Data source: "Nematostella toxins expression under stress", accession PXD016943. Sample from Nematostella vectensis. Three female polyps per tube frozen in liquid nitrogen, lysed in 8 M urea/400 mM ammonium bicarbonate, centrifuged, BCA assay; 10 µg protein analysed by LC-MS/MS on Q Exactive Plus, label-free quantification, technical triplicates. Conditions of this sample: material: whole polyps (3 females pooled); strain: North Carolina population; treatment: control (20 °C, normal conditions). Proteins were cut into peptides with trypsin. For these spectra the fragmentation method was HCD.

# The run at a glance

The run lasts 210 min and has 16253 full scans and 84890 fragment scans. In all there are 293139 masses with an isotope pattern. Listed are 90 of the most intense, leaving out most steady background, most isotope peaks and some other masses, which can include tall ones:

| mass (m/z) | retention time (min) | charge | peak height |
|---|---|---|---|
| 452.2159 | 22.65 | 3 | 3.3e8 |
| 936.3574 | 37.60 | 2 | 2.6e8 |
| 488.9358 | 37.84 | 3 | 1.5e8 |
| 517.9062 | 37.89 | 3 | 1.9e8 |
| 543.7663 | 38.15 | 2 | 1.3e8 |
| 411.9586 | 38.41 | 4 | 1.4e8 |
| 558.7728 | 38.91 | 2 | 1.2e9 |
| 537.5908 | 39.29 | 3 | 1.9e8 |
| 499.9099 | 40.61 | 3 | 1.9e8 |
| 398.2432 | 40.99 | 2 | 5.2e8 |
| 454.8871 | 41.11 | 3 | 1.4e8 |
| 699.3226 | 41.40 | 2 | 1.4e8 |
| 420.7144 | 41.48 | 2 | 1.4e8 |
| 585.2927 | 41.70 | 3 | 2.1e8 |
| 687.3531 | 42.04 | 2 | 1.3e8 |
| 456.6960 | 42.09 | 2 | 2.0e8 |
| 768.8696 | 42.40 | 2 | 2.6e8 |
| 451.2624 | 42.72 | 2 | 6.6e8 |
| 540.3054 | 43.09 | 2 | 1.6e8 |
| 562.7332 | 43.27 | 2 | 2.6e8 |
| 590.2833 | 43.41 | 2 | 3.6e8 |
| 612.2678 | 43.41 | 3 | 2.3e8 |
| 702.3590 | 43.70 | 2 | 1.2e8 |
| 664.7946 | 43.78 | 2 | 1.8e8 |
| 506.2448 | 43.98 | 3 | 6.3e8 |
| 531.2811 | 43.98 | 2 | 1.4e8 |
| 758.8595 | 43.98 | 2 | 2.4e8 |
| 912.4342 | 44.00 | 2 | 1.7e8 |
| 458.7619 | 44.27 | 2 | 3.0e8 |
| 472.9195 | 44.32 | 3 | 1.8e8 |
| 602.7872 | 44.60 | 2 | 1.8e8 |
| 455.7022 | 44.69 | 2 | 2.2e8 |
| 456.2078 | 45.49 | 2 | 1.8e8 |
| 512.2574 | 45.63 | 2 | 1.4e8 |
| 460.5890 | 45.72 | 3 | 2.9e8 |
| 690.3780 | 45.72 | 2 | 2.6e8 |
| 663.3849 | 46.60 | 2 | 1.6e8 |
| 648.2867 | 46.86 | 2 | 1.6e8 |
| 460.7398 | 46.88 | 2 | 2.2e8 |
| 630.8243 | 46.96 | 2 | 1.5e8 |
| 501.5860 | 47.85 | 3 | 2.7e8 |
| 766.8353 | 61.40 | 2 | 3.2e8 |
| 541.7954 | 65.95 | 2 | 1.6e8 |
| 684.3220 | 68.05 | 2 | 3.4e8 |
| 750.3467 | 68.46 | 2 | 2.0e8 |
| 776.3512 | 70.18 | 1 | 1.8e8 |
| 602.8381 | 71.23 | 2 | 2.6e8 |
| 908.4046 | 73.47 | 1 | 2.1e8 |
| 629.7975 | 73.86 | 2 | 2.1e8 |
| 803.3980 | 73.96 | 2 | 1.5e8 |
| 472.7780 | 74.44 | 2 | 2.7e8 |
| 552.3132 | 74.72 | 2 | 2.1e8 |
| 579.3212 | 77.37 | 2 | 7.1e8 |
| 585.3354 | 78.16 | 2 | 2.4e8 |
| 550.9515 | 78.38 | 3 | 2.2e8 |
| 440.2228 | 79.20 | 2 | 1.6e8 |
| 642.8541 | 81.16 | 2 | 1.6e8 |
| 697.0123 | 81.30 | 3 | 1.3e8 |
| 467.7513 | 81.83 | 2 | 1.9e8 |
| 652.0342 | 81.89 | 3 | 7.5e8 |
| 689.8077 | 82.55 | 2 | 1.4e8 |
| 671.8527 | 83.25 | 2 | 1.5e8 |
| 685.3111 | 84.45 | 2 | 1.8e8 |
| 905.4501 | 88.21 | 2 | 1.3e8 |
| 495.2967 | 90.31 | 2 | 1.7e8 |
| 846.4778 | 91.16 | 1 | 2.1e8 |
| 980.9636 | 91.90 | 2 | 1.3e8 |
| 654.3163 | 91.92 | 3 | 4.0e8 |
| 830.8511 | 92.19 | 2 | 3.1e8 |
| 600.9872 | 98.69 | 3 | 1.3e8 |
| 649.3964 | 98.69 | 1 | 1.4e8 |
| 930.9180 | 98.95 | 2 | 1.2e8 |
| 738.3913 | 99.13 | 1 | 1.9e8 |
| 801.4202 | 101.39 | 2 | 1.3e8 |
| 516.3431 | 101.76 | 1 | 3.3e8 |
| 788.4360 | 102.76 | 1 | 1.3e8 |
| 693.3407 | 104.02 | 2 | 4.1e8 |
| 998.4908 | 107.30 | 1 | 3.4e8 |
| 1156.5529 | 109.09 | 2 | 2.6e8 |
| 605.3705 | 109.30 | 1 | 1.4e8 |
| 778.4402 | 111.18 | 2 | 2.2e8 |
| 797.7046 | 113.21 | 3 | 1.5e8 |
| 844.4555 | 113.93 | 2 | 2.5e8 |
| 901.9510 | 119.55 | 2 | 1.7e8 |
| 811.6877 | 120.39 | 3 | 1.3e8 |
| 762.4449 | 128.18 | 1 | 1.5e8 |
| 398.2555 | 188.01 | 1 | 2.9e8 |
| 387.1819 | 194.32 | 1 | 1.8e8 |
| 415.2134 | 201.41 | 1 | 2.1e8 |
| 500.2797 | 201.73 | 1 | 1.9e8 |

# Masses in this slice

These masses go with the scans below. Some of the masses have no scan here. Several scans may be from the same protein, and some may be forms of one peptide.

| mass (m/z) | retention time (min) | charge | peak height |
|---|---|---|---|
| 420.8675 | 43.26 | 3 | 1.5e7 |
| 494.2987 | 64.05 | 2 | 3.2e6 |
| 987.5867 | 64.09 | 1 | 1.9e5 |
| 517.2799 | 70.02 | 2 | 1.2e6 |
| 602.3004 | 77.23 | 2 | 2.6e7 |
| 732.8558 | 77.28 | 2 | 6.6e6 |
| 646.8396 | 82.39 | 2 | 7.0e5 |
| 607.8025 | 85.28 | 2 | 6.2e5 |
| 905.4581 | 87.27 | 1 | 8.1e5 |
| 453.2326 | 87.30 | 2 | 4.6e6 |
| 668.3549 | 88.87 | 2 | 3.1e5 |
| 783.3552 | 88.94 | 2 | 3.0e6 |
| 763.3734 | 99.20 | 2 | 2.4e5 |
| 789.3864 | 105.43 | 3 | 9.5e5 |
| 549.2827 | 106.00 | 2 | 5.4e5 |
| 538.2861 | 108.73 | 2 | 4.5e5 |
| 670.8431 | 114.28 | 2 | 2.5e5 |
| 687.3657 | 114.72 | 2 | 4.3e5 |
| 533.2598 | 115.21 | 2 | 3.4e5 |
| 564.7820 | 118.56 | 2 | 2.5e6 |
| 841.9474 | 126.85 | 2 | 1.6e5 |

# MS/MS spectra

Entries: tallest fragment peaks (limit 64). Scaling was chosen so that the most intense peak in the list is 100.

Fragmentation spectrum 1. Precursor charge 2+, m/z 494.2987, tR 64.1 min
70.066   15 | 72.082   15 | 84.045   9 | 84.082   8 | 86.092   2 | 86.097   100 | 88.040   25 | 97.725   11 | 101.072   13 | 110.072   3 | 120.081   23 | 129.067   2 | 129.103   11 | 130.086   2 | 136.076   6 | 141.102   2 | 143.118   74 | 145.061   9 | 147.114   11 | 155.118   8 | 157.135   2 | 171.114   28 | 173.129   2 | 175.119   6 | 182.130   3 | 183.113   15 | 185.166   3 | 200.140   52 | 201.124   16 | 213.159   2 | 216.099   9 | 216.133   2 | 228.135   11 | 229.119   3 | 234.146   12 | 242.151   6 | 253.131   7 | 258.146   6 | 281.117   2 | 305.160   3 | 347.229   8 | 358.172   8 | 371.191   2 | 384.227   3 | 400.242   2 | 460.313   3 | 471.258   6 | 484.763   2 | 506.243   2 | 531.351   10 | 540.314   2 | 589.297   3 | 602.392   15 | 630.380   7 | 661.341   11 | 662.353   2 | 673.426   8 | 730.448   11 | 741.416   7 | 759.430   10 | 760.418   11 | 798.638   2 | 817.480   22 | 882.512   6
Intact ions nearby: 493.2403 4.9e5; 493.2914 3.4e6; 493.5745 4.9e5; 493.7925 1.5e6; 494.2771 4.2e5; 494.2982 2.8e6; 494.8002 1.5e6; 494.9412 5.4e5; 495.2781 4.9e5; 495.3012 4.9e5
What it could be:
1. GLSGAAAIISK 99%
Peaks accounted for: y1 +K 147.114, y2 +S 234.146, y3 +I 347.229, y4 +I 460.313, y5 +A 531.351, y6 +A 602.392, y7 +A 673.426, y8 +G 730.448, y9 +S 817.480, b2 +GL 171.114, b3 +S 258.146, y1-H2O 129.103, y1-NH3 130.086, y2-H2O 216.133, y9-H2O²⁺ 400.242, a2 143.118, internal GA-CO 101.072, internal GA 129.067, internal SG 145.061, internal LS-CO 173.129, internal LS-H2O 183.113, internal LS 201.124, internal SGA 216.099, Imm-K-NH3 84.082, Imm-L/I 86.097

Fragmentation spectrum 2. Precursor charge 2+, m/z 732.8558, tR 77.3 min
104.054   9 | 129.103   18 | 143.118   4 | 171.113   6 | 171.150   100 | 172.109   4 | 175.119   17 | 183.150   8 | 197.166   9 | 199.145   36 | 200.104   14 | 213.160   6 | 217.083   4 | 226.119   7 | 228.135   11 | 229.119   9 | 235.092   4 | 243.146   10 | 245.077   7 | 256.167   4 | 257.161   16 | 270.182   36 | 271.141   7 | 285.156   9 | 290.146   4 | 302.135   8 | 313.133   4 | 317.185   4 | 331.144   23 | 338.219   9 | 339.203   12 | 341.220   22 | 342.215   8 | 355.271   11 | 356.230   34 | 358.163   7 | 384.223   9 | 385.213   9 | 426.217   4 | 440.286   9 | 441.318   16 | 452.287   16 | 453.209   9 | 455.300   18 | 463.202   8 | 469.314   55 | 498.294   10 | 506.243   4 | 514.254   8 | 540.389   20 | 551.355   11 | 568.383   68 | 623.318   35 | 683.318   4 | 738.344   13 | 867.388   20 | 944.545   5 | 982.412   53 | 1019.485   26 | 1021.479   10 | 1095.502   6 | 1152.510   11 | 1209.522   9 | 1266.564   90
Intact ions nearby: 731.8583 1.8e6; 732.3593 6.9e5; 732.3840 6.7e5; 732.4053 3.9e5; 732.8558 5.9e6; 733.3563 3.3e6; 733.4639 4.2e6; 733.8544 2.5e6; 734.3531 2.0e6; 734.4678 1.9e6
What it could be:
1. VVGGGIDEDGLYDR 99%
Peaks accounted for: y1 +R 175.119, y2 +D 290.146, y3 +Y 453.209, y5 +GL 623.318, y6 +D 738.344, y7 +E 867.388, y8 +D 982.412, y9 +I 1095.502, y10 +G 1152.510, y12 +GG 1266.564, y13²⁺ +V 683.318, b2 +VV 199.145, b3 +G 256.167, a2 171.150, internal GGI 228.135, internal VGGG 271.141, internal GGGI 285.156, internal IDE 358.163

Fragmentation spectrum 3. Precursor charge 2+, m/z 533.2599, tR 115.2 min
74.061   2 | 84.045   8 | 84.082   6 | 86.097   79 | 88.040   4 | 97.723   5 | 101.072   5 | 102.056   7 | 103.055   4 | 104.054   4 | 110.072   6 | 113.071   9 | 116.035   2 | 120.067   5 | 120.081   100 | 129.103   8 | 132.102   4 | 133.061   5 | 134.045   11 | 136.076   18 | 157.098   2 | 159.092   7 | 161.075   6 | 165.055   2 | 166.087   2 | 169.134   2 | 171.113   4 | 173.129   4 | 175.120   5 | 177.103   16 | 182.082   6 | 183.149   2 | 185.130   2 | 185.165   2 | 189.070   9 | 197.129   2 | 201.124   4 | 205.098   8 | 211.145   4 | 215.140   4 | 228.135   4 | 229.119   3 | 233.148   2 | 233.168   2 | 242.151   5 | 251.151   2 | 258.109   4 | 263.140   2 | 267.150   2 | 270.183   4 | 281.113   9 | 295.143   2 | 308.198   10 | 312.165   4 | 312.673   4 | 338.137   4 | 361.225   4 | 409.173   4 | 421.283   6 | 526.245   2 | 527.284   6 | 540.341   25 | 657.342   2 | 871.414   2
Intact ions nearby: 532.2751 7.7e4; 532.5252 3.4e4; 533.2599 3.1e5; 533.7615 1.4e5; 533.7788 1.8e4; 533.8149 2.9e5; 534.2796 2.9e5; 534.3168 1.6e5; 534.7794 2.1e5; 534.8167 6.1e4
What it could be:
1. GMAGAGVLAGFD 50%
Peaks accounted for: y1 +D 134.045, y2 +F 281.113, y3 +G 338.137, y4 +A 409.173, b2 +GM 189.070, b8 657.342, y1-H2O 116.035, b7-H2O 526.245, a2 161.075, internal GV-CO 129.103, internal GV 157.098, internal GF-CO 177.103, internal LA 185.130, internal GF 205.098, internal AGV 228.135, internal LAG 242.151, internal GVL 270.183, Imm-L/I 86.097, Imm-D 88.040, Imm-M 104.054, Imm-F 120.081

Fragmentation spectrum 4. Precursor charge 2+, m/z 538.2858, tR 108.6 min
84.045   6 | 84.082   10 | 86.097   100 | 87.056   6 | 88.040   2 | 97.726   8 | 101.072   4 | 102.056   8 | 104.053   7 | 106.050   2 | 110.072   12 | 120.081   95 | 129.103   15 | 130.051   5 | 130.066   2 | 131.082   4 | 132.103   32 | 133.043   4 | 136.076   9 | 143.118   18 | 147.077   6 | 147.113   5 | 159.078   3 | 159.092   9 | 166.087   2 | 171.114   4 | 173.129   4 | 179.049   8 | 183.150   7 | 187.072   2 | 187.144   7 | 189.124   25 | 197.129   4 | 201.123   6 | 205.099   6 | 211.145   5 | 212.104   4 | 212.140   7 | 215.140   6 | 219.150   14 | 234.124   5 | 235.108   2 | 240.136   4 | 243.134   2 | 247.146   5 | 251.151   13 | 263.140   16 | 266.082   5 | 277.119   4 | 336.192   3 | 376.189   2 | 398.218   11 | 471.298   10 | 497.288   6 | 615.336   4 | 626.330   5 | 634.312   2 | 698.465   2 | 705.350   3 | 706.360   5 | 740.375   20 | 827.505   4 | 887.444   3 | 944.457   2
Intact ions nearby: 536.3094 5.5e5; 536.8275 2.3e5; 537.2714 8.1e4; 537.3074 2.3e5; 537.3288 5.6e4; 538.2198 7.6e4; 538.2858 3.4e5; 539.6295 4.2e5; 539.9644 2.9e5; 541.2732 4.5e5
What it could be:
1. LHFVENFGL 99%
Peaks accounted for: y1 +L 132.103, y2 +G 189.124, y3 +F 336.192, b2 +LH 251.151, b3 +F 398.218, b4 +V 497.288, b5 +E 626.330, b6 +N 740.375, b7 +F 887.444, b8 +G 944.457, y2-H2O 171.114, internal FG 205.099, internal FV-CO 219.150, internal FV 247.146, internal FVE 376.189, Imm-E-H2O 84.045, Imm-L/I 86.097, Imm-N 87.056, Imm-E 102.056, Imm-H 110.072, Imm-F 120.081

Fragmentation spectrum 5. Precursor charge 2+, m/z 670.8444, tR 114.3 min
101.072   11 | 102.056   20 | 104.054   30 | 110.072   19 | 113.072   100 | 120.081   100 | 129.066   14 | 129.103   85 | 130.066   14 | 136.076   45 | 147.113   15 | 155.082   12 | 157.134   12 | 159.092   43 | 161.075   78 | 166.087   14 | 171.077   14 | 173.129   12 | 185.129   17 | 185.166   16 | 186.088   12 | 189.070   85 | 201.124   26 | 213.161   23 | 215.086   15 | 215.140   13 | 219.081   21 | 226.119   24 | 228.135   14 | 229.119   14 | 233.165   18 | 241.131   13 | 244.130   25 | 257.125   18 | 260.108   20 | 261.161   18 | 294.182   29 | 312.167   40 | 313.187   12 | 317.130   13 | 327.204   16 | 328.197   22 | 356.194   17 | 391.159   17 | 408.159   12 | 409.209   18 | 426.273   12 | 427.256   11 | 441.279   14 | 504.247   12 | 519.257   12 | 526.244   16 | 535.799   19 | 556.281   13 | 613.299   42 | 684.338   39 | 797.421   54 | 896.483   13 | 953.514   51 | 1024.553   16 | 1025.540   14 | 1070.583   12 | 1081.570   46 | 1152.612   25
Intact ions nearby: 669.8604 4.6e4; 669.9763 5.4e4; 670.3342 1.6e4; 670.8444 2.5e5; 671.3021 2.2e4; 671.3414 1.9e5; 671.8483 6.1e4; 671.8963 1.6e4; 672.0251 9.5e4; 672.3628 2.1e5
What it could be:
1. GMAGAGVLAGFDKF 99%
Peaks accounted for: y1 +F 166.087, y2 +K 294.182, y3 +D 409.209, y4 +F 556.281, y5 +G 613.299, y6 +A 684.338, y7 +L 797.421, y8 +V 896.483, y9 +G 953.514, y10 +A 1024.553, y11 +G 1081.570, y12 +A 1152.612, b2 +GM 189.070, b3 +A 260.108, b4 +G 317.130, b7-H2O 526.244, a2 161.075, internal AG-CO 101.072, internal AG 129.066, internal LA-CO 157.134, internal LA 185.129, internal VL-CO 185.166, internal GAG 186.088, internal VL 213.161, internal AGV 228.135, internal DK 244.130, internal AGAG 257.125, Imm-M 104.054, Imm-F 120.081

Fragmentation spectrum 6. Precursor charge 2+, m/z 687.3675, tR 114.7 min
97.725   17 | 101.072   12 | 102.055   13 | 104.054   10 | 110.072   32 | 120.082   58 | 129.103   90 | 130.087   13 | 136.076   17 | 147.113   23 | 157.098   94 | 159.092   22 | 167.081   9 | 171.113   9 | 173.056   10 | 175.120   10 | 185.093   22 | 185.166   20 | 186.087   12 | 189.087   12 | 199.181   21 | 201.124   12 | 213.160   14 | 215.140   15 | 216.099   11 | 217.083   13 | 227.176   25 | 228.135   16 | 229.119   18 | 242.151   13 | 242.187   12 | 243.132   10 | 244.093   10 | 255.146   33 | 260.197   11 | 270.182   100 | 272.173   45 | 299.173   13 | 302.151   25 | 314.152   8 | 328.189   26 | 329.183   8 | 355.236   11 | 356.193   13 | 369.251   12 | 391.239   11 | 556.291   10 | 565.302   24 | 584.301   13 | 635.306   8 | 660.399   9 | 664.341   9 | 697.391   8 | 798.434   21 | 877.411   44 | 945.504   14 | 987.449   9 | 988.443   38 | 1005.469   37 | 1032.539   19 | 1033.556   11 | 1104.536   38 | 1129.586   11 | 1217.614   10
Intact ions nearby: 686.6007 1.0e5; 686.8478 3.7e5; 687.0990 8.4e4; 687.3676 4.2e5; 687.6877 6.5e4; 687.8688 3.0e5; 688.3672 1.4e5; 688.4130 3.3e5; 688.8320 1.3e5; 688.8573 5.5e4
What it could be:
1. [+43.0058]-LLVQNQDEMLK 85%
Peaks accounted for: y1 +K 147.113, y2 +L 260.197, y3 +M 391.239, y5 +DE 635.306, y7 +NQ 877.411, y8 +Q 1005.469, y9 +V 1104.536, y10 +L 1217.614, b1 +[+43.0058]-L 157.098, b2 +L 270.182, b3 +V 369.251, y1-NH3 130.087, y8-NH3 988.443, a1 129.103, a2 242.187, internal LV-CO 185.166, internal LV 213.160, internal QD-CO 216.099, internal VQ 228.135, internal QD 244.093, Imm-Q 101.072, Imm-E 102.055, Imm-M 104.054

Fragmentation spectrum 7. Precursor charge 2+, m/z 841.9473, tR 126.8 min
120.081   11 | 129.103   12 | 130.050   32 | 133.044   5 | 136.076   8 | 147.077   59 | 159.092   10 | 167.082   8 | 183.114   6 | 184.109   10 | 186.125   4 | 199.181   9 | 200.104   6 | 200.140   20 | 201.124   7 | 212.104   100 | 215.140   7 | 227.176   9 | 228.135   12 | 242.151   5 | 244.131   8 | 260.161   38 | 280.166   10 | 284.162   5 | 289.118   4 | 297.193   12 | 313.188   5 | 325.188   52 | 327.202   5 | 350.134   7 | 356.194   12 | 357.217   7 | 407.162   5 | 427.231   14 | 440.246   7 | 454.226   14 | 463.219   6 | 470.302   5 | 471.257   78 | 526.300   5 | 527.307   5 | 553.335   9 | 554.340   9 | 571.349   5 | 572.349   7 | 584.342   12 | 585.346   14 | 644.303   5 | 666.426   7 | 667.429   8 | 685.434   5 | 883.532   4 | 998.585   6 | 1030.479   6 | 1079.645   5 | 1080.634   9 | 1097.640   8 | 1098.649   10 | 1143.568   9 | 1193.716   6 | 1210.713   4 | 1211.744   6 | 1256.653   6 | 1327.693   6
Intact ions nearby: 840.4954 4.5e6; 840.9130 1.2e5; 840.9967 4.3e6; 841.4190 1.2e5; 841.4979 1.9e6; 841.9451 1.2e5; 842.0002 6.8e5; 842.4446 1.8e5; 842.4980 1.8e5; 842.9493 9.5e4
What it could be:
1. NLQAIIDTAVNYGKY 85%
Peaks accounted for: y5 644.303, y9 1030.479, y10 +I 1143.568, y11 +I 1256.653, y12 +A 1327.693, b2 +NL 228.135, b3 +Q 356.194, b4 +A 427.231, a2 200.140, Imm-Y 136.076

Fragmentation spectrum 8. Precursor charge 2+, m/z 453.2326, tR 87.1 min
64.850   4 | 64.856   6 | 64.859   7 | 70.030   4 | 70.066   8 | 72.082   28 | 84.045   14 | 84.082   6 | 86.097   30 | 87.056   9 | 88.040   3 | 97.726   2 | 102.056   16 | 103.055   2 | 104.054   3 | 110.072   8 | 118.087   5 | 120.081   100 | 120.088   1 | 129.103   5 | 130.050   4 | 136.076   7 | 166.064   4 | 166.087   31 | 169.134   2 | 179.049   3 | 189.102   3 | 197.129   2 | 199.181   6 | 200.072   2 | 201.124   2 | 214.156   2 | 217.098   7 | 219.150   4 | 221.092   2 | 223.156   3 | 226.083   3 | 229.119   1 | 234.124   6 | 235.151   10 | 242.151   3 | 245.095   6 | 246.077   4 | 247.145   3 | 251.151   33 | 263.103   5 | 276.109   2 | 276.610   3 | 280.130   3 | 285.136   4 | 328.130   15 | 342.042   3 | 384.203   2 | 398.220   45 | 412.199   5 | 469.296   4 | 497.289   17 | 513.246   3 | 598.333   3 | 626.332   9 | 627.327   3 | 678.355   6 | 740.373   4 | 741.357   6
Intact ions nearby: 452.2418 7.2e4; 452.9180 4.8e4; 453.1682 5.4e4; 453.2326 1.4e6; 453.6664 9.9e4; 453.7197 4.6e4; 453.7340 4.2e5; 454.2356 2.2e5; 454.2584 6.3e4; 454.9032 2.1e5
Compared with scan 4, the neutral mass is about 170.11 Da lighter. Recurring here: that scan's b2, b3, b4, b5 and b6. Moved by the same mass: scan 4's y3 to 166.087 (y1 here).
What it could be:
1. LHFVENF 90%
Peaks accounted for: y1 +F 166.087, y2 +N 280.130, b2 +LH 251.151, b3 +F 398.220, b4 +V 497.289, b5 +E 626.332, b6 +N 740.373, y2-NH3 263.103, a2 223.156, a4 469.296, a5 598.333, internal VE-CO 201.124, internal FV-CO 219.150, internal VE 229.119, internal FV 247.145, internal HF 285.136, internal HFV 384.203, internal HFVE 513.246, Imm-V 72.082, Imm-E-H2O 84.045, Imm-L/I 86.097, Imm-N 87.056, Imm-E 102.056, Imm-H 110.072, Imm-F 120.081

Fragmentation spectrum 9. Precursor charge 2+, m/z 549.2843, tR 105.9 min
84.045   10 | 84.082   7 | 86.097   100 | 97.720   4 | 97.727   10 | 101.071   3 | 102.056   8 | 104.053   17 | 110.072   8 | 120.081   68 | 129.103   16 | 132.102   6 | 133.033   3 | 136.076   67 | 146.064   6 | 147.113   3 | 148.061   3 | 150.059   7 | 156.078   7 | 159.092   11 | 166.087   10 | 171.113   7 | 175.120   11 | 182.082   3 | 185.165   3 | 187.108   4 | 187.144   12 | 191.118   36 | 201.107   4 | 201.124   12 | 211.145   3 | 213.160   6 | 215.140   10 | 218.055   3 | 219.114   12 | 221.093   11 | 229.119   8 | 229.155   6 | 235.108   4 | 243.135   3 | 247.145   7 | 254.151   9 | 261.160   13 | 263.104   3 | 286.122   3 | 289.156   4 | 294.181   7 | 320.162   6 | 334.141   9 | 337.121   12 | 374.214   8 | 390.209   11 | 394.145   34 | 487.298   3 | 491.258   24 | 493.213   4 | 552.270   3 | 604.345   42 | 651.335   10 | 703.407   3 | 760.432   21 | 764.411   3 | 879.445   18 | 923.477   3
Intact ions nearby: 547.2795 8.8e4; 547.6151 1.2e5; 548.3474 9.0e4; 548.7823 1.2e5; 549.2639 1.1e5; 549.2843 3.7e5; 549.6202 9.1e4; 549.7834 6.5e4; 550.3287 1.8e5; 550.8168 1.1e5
What it could be:
1. AFDLVEEFK 99%
Peaks accounted for: y1 +K 147.113, y2 +F 294.181, y4 +EE 552.270, y5 +V 651.335, y6 +L 764.411, y7 +D 879.445, b2 +AF 219.114, b3 +D 334.141, y1-H2O 129.103, a2 191.118, Imm-E-H2O 84.045, Imm-K-NH3 84.082, Imm-L/I 86.097, Imm-E 102.056, Imm-F 120.081

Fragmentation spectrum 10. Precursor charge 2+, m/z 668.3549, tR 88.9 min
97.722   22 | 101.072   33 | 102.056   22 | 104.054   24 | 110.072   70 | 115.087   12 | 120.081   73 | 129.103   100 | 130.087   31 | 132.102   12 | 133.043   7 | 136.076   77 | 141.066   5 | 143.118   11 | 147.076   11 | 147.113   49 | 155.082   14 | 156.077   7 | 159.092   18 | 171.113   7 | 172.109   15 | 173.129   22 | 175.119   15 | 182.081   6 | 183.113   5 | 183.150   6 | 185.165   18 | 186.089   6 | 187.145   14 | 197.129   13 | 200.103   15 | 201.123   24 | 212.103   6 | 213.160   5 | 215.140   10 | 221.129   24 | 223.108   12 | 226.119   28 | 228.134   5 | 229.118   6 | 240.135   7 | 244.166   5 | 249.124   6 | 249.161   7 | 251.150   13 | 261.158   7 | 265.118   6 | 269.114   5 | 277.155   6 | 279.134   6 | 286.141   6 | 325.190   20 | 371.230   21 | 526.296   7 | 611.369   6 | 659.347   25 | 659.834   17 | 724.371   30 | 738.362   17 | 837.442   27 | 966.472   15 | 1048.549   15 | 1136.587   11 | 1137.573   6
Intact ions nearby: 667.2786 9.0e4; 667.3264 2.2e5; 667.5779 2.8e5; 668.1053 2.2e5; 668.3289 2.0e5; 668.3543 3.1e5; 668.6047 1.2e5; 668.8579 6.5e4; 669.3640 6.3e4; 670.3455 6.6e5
What it could be:
1. QAGLEVDSEFIK 55%
Peaks accounted for: y1 +K 147.113, y6 738.362, y7 +V 837.442, y8 +E 966.472, y10 +GL 1136.587, b2 +QA 200.103, y1-H2O 129.103, y1-NH3 130.087, a1 101.072, a2 172.109, precursor-H2O²⁺ 659.347, precursor-NH3²⁺ 659.834, Imm-E 102.056, Imm-F 120.081

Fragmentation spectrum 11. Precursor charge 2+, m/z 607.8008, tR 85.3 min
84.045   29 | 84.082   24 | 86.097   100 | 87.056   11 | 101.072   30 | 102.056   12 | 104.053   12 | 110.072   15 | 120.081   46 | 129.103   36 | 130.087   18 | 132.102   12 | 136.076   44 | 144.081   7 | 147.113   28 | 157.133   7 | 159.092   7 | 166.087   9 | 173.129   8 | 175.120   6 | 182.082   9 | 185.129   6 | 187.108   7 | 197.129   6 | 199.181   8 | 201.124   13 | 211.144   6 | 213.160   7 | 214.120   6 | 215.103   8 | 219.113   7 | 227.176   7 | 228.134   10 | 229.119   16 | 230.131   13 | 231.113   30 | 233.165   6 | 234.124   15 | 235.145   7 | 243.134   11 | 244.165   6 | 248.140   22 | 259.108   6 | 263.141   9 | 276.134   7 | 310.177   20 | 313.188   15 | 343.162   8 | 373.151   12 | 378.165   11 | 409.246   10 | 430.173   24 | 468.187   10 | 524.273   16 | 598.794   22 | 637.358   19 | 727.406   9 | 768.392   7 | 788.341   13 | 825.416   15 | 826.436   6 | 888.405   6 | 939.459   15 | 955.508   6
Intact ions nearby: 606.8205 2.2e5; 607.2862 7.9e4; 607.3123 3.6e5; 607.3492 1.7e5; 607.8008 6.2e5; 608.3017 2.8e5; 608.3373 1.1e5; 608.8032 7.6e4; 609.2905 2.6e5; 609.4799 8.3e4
What it could be:
1. QFNGMIDVYK 99%
Peaks accounted for: y1 +K 147.113, y2 +Y 310.177, y3 +V 409.246, y4 +D 524.273, y5 +I 637.358, y6 +M 768.392, y7 +G 825.416, y8 +N 939.459, b2 +QF 276.134, y1-H2O 129.103, y1-NH3 130.087, b2-NH3 259.108, b3-NH3 373.151, b4-NH3 430.173, b7-H2O 788.341, a1 101.072, a2 248.140, precursor-H2O²⁺ 598.794, internal DV-CO 187.108, internal ID-CO 201.124, internal DV 215.103, internal ID 229.119, internal VY-CO 235.145, internal VY 263.141, internal DVY 378.165, Imm-Q-NH3 84.045, Imm-K-NH3 84.082, Imm-L/I 86.097, Imm-N 87.056, Imm-M 104.053, Imm-F 120.081, Imm-Y 136.076

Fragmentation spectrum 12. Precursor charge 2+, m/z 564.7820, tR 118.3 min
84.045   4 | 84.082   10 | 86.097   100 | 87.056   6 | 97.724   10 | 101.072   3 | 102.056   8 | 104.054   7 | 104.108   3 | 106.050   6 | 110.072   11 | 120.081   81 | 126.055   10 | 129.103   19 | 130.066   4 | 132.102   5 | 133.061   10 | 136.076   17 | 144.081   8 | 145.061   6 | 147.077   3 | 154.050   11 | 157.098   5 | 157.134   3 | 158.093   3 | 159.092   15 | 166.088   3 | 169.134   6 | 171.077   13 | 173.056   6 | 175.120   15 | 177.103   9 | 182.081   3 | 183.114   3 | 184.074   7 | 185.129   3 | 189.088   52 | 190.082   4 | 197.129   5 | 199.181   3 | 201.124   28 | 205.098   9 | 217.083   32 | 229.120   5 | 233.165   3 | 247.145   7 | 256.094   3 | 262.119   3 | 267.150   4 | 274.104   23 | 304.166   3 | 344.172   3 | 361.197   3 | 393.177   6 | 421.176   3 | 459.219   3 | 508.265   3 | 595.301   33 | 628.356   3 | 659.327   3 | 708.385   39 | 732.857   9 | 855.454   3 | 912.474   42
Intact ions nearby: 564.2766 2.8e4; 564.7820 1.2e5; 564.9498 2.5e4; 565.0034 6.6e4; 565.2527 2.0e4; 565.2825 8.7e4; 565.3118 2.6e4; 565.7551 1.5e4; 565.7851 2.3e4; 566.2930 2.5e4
What it could be:
1. SEGFLSFWR 99%
Peaks accounted for: y1 +R 175.120, y2 +W 361.197, y3 +F 508.265, y4 +S 595.301, y5 +L 708.385, y6 +F 855.454, y7 +G 912.474, b2 +SE 217.083, b3 +G 274.104, b4 +F 421.176, y1-NH3 158.093, y2-NH3 344.172, b3-H2O 256.094, a2 189.088, a4 393.177, internal GF-CO 177.103, internal LS-H2O 183.114, internal LS 201.124, internal GF 205.098, Imm-E-H2O 84.045, Imm-L/I 86.097, Imm-E 102.056, Imm-F 120.081, Imm-W 159.092

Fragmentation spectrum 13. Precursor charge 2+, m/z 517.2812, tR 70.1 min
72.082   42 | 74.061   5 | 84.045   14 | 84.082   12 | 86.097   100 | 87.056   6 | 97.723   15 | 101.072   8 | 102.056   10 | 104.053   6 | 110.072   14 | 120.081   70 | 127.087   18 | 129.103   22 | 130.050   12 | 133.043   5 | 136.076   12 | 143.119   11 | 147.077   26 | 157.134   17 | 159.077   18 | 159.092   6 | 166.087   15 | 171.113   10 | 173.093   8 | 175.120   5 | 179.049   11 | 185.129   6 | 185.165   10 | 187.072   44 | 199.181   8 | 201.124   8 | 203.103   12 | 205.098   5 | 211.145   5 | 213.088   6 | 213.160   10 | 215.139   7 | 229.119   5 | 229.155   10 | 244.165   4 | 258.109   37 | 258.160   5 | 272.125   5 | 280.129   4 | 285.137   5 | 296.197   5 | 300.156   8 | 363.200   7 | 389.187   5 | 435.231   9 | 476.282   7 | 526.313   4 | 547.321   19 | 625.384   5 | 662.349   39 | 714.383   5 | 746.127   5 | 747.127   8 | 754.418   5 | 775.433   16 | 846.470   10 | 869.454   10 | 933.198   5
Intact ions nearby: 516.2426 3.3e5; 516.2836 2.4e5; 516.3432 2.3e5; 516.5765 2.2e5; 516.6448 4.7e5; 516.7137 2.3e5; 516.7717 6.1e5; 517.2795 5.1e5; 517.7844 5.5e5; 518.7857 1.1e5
Compared with scan 8, the neutral mass is about 128.10 Da heavier. The peaks in common include scan 8's y1 and y2. Moved by the same mass: that scan's b3 to 526.313 (b4 here), b4 to 625.384 (b5 here), b5 to 754.418 (b6 here).
What it could be:
1. KLHFVENF 55%
Peaks accounted for: y1 +F 166.087, y2 +N 280.129, b4 526.313, b5 +V 625.384, b6 +E 754.418, Imm-V 72.082, Imm-E-H2O 84.045, Imm-K-NH3 84.082, Imm-L/I 86.097, Imm-N 87.056, Imm-E 102.056, Imm-H 110.072, Imm-F 120.081

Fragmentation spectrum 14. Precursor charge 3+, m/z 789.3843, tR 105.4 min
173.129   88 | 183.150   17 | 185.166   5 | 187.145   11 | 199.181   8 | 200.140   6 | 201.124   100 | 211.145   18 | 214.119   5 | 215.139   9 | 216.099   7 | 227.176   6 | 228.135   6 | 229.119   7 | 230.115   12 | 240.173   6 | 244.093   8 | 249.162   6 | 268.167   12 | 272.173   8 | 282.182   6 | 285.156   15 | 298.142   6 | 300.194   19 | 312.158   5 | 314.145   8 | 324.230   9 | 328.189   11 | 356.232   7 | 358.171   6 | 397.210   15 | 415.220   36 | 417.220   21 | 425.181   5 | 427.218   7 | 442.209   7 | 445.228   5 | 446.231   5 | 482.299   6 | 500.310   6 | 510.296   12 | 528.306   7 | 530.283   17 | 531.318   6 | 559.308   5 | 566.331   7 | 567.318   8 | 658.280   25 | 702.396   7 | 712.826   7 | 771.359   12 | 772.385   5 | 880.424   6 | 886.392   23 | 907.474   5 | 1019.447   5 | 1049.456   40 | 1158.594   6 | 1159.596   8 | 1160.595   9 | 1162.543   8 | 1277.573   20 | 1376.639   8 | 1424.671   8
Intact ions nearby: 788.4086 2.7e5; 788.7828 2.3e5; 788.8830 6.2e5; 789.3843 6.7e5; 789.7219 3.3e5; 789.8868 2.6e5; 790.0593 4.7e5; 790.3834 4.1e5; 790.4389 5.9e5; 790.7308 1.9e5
What it could be:
1. TVVATNIENPSFEHVSEMFSK 60%
Peaks accounted for: y12 1424.671, y12²⁺ 712.826, b2 +TV 201.124, b3 +V 300.194, b3-H2O 282.182, a2 173.129

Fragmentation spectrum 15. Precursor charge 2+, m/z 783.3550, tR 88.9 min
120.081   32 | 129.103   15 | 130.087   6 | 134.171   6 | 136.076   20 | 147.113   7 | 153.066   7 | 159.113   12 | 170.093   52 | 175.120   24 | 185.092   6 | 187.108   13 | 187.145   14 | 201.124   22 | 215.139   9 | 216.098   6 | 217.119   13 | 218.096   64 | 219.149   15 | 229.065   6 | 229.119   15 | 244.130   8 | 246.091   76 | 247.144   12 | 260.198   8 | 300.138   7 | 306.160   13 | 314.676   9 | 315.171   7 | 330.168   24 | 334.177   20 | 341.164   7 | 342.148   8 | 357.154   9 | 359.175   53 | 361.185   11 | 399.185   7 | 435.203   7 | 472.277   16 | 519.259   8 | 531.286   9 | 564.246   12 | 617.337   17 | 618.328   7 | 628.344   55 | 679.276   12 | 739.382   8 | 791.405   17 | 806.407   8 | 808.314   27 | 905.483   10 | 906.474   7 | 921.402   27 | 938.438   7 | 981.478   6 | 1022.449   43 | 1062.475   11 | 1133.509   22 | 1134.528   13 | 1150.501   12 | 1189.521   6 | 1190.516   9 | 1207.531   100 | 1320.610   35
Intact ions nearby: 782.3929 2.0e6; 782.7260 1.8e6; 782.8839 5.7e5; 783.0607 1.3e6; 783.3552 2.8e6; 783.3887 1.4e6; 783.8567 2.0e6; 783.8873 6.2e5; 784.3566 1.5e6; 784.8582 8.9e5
What it could be:
1. NMLGQTLEDEEMR 99%
Peaks accounted for: y1 +R 175.120, y2 +M 306.160, y3 +E 435.203, y4 +E 564.246, y5 +D 679.276, y6 +E 808.314, y7 +L 921.402, y8 +T 1022.449, y9 +Q 1150.501, y10 +G 1207.531, y11 +L 1320.610, b2 +NM 246.091, b3 +L 359.175, y10-H2O 1189.521, b2-NH3 229.065, b3-H2O 341.164, b3-NH3 342.148, a2 218.096, internal TL-CO 187.145, internal TL 215.139, y10-H2O isotope 1190.516

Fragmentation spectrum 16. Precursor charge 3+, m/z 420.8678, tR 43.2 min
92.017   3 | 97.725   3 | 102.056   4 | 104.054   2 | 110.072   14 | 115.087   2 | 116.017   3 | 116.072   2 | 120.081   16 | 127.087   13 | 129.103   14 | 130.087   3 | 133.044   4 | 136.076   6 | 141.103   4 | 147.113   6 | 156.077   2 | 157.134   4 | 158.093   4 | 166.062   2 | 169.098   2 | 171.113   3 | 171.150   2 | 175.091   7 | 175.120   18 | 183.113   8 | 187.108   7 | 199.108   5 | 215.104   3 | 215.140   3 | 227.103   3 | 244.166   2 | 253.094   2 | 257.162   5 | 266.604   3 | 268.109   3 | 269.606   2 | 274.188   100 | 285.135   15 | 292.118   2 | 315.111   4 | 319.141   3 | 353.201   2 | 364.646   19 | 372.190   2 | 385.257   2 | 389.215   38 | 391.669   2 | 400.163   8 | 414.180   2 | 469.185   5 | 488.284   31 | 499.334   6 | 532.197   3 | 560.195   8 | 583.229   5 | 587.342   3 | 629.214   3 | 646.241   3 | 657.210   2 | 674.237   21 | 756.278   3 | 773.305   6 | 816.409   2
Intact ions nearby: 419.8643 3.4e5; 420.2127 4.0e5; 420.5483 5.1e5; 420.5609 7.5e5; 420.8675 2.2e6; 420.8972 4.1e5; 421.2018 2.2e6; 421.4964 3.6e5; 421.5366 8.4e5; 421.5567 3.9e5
What it could be: not identified

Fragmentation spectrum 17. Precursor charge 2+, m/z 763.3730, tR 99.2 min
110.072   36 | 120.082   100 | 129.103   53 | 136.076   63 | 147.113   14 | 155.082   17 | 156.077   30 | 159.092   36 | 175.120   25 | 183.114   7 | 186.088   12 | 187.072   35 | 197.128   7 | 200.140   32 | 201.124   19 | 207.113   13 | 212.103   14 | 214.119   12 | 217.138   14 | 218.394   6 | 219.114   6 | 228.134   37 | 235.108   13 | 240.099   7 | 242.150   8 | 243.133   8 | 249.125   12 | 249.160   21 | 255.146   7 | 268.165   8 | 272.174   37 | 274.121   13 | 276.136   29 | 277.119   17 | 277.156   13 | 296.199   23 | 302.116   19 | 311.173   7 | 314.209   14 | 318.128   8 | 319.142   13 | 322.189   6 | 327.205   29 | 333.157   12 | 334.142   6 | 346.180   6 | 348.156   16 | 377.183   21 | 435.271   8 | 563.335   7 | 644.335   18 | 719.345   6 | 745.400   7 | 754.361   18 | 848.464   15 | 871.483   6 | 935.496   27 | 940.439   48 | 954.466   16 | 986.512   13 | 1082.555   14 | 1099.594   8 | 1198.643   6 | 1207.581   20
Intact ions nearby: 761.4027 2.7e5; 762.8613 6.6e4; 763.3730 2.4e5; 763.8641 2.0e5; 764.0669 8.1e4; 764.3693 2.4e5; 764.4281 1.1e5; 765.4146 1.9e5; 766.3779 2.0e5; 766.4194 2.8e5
What it could be:
1. QEGEFSGNELLFR 99%
Peaks accounted for: y1 +R 175.120, y2 +F 322.189, y3 +L 435.271, y7 848.464, y8 +S 935.496, y9 +F 1082.555, b2-H2O 240.099, precursor-H2O²⁺ 754.361, Imm-F 120.082

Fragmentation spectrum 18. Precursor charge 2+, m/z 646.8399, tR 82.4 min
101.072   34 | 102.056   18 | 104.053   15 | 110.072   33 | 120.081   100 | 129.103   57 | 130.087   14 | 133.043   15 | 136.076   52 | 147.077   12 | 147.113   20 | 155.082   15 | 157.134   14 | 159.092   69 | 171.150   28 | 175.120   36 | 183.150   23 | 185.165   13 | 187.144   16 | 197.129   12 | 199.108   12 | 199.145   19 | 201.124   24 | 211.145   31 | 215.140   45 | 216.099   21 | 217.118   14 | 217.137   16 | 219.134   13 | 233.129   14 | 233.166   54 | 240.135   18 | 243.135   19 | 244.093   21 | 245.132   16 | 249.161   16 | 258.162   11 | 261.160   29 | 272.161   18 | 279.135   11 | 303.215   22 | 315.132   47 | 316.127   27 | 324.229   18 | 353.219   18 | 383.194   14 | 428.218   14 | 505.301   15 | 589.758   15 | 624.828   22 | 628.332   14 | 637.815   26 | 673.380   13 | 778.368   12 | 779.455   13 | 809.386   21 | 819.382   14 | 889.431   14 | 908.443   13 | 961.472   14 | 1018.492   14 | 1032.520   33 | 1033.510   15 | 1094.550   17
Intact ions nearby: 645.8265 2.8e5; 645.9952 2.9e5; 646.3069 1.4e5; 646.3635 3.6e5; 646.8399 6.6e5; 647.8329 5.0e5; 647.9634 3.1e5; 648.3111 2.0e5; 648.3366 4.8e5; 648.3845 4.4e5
What it could be:
1. FLAC[+57.0215]QVENLAK 75%
Peaks accounted for: y1 +K 147.113, y6 673.380, y8 +C[+57.0215]Q 961.472, y9 +A 1032.520, b2 +FL 261.160, y1-H2O 129.103, y1-NH3 130.087, y2-NH3 201.124, a2 233.166, internal ENLA 428.218, Imm-Q 101.072, Imm-E 102.056, Imm-F 120.081, Imm-C(cam) 133.043

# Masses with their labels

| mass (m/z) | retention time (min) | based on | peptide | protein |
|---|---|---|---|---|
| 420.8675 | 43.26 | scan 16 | unlabelled | - |
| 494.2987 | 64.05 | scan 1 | GLSGAAAIISK | ADP/ATP translocase (A7RN38) |
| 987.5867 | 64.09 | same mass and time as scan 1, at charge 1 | GLSGAAAIISK | ADP/ATP translocase (A7RN38) |
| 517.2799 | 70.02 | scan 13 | KLHFVENF (uncertain) | ADP/ATP translocase (A7RN38), if the peptide is right |
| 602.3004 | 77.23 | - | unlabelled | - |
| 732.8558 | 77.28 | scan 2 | VVGGGIDEDGLYDR | Uncharacterized protein (A7RQZ2) |
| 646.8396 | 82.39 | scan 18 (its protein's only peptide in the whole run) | FLAC[+57.0215]QVENLAK (uncertain) | Asteroid domain-containing protein (A7T769), if the peptide is right (rests on one peptide) |
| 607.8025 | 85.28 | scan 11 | QFNGMIDVYK | ADP/ATP translocase (A7RN38) |
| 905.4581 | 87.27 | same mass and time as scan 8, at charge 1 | LHFVENF | ADP/ATP translocase (A7RN38) |
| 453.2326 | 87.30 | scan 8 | LHFVENF | ADP/ATP translocase (A7RN38) |
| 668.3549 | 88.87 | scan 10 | QAGLEVDSEFIK (uncertain) | Nicalin (A7SNU3), if the peptide is right |
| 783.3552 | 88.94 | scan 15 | NMLGQTLEDEEMR | Uncharacterized protein (A7RQZ2) |
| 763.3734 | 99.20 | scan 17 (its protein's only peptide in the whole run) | QEGEFSGNELLFR | MORN repeat-containing protein 4 (A7RYL4) (rests on one peptide) |
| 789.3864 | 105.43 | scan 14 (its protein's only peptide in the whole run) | TVVATNIENPSFEHVSEMFSK (uncertain) | La-related protein 6 (A7RSK2), if the peptide is right (rests on one peptide) |
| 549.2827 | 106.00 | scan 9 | AFDLVEEFK | Nicalin (A7SNU3) |
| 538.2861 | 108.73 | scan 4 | LHFVENFGL | ADP/ATP translocase (A7RN38) |
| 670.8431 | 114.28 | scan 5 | GMAGAGVLAGFDKF | ADP/ATP translocase (A7RN38) |
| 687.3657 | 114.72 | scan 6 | [+43.0058]-LLVQNQDEMLK | ADP/ATP translocase (A7RN38) |
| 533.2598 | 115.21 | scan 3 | GMAGAGVLAGFD (uncertain) | ADP/ATP translocase (A7RN38), if the peptide is right |
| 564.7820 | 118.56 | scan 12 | SEGFLSFWR | ADP/ATP translocase (A7RN38) |
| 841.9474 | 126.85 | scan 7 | NLQAIIDTAVNYGKY | Uncharacterized protein (A7RQZ2) |

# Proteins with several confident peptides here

- Scans 1, 4, 5, 6, 8, 11 and 12: 7 peptides of ADP/ATP translocase (NEMVEDRAFT_v1g239511, A7RN38). These scans cover residues 7-24, 35-45, 66-74, 155-164 and 279-292 of its 304 residues. Scans 3 and 13 may belong here too.
- Scans 2, 7 and 15: 3 peptides of Uncharacterized protein (NEMVEDRAFT_v1g180953, A7RQZ2). These scans cover residues 8-20, 61-75 and 92-105 of its 167 residues.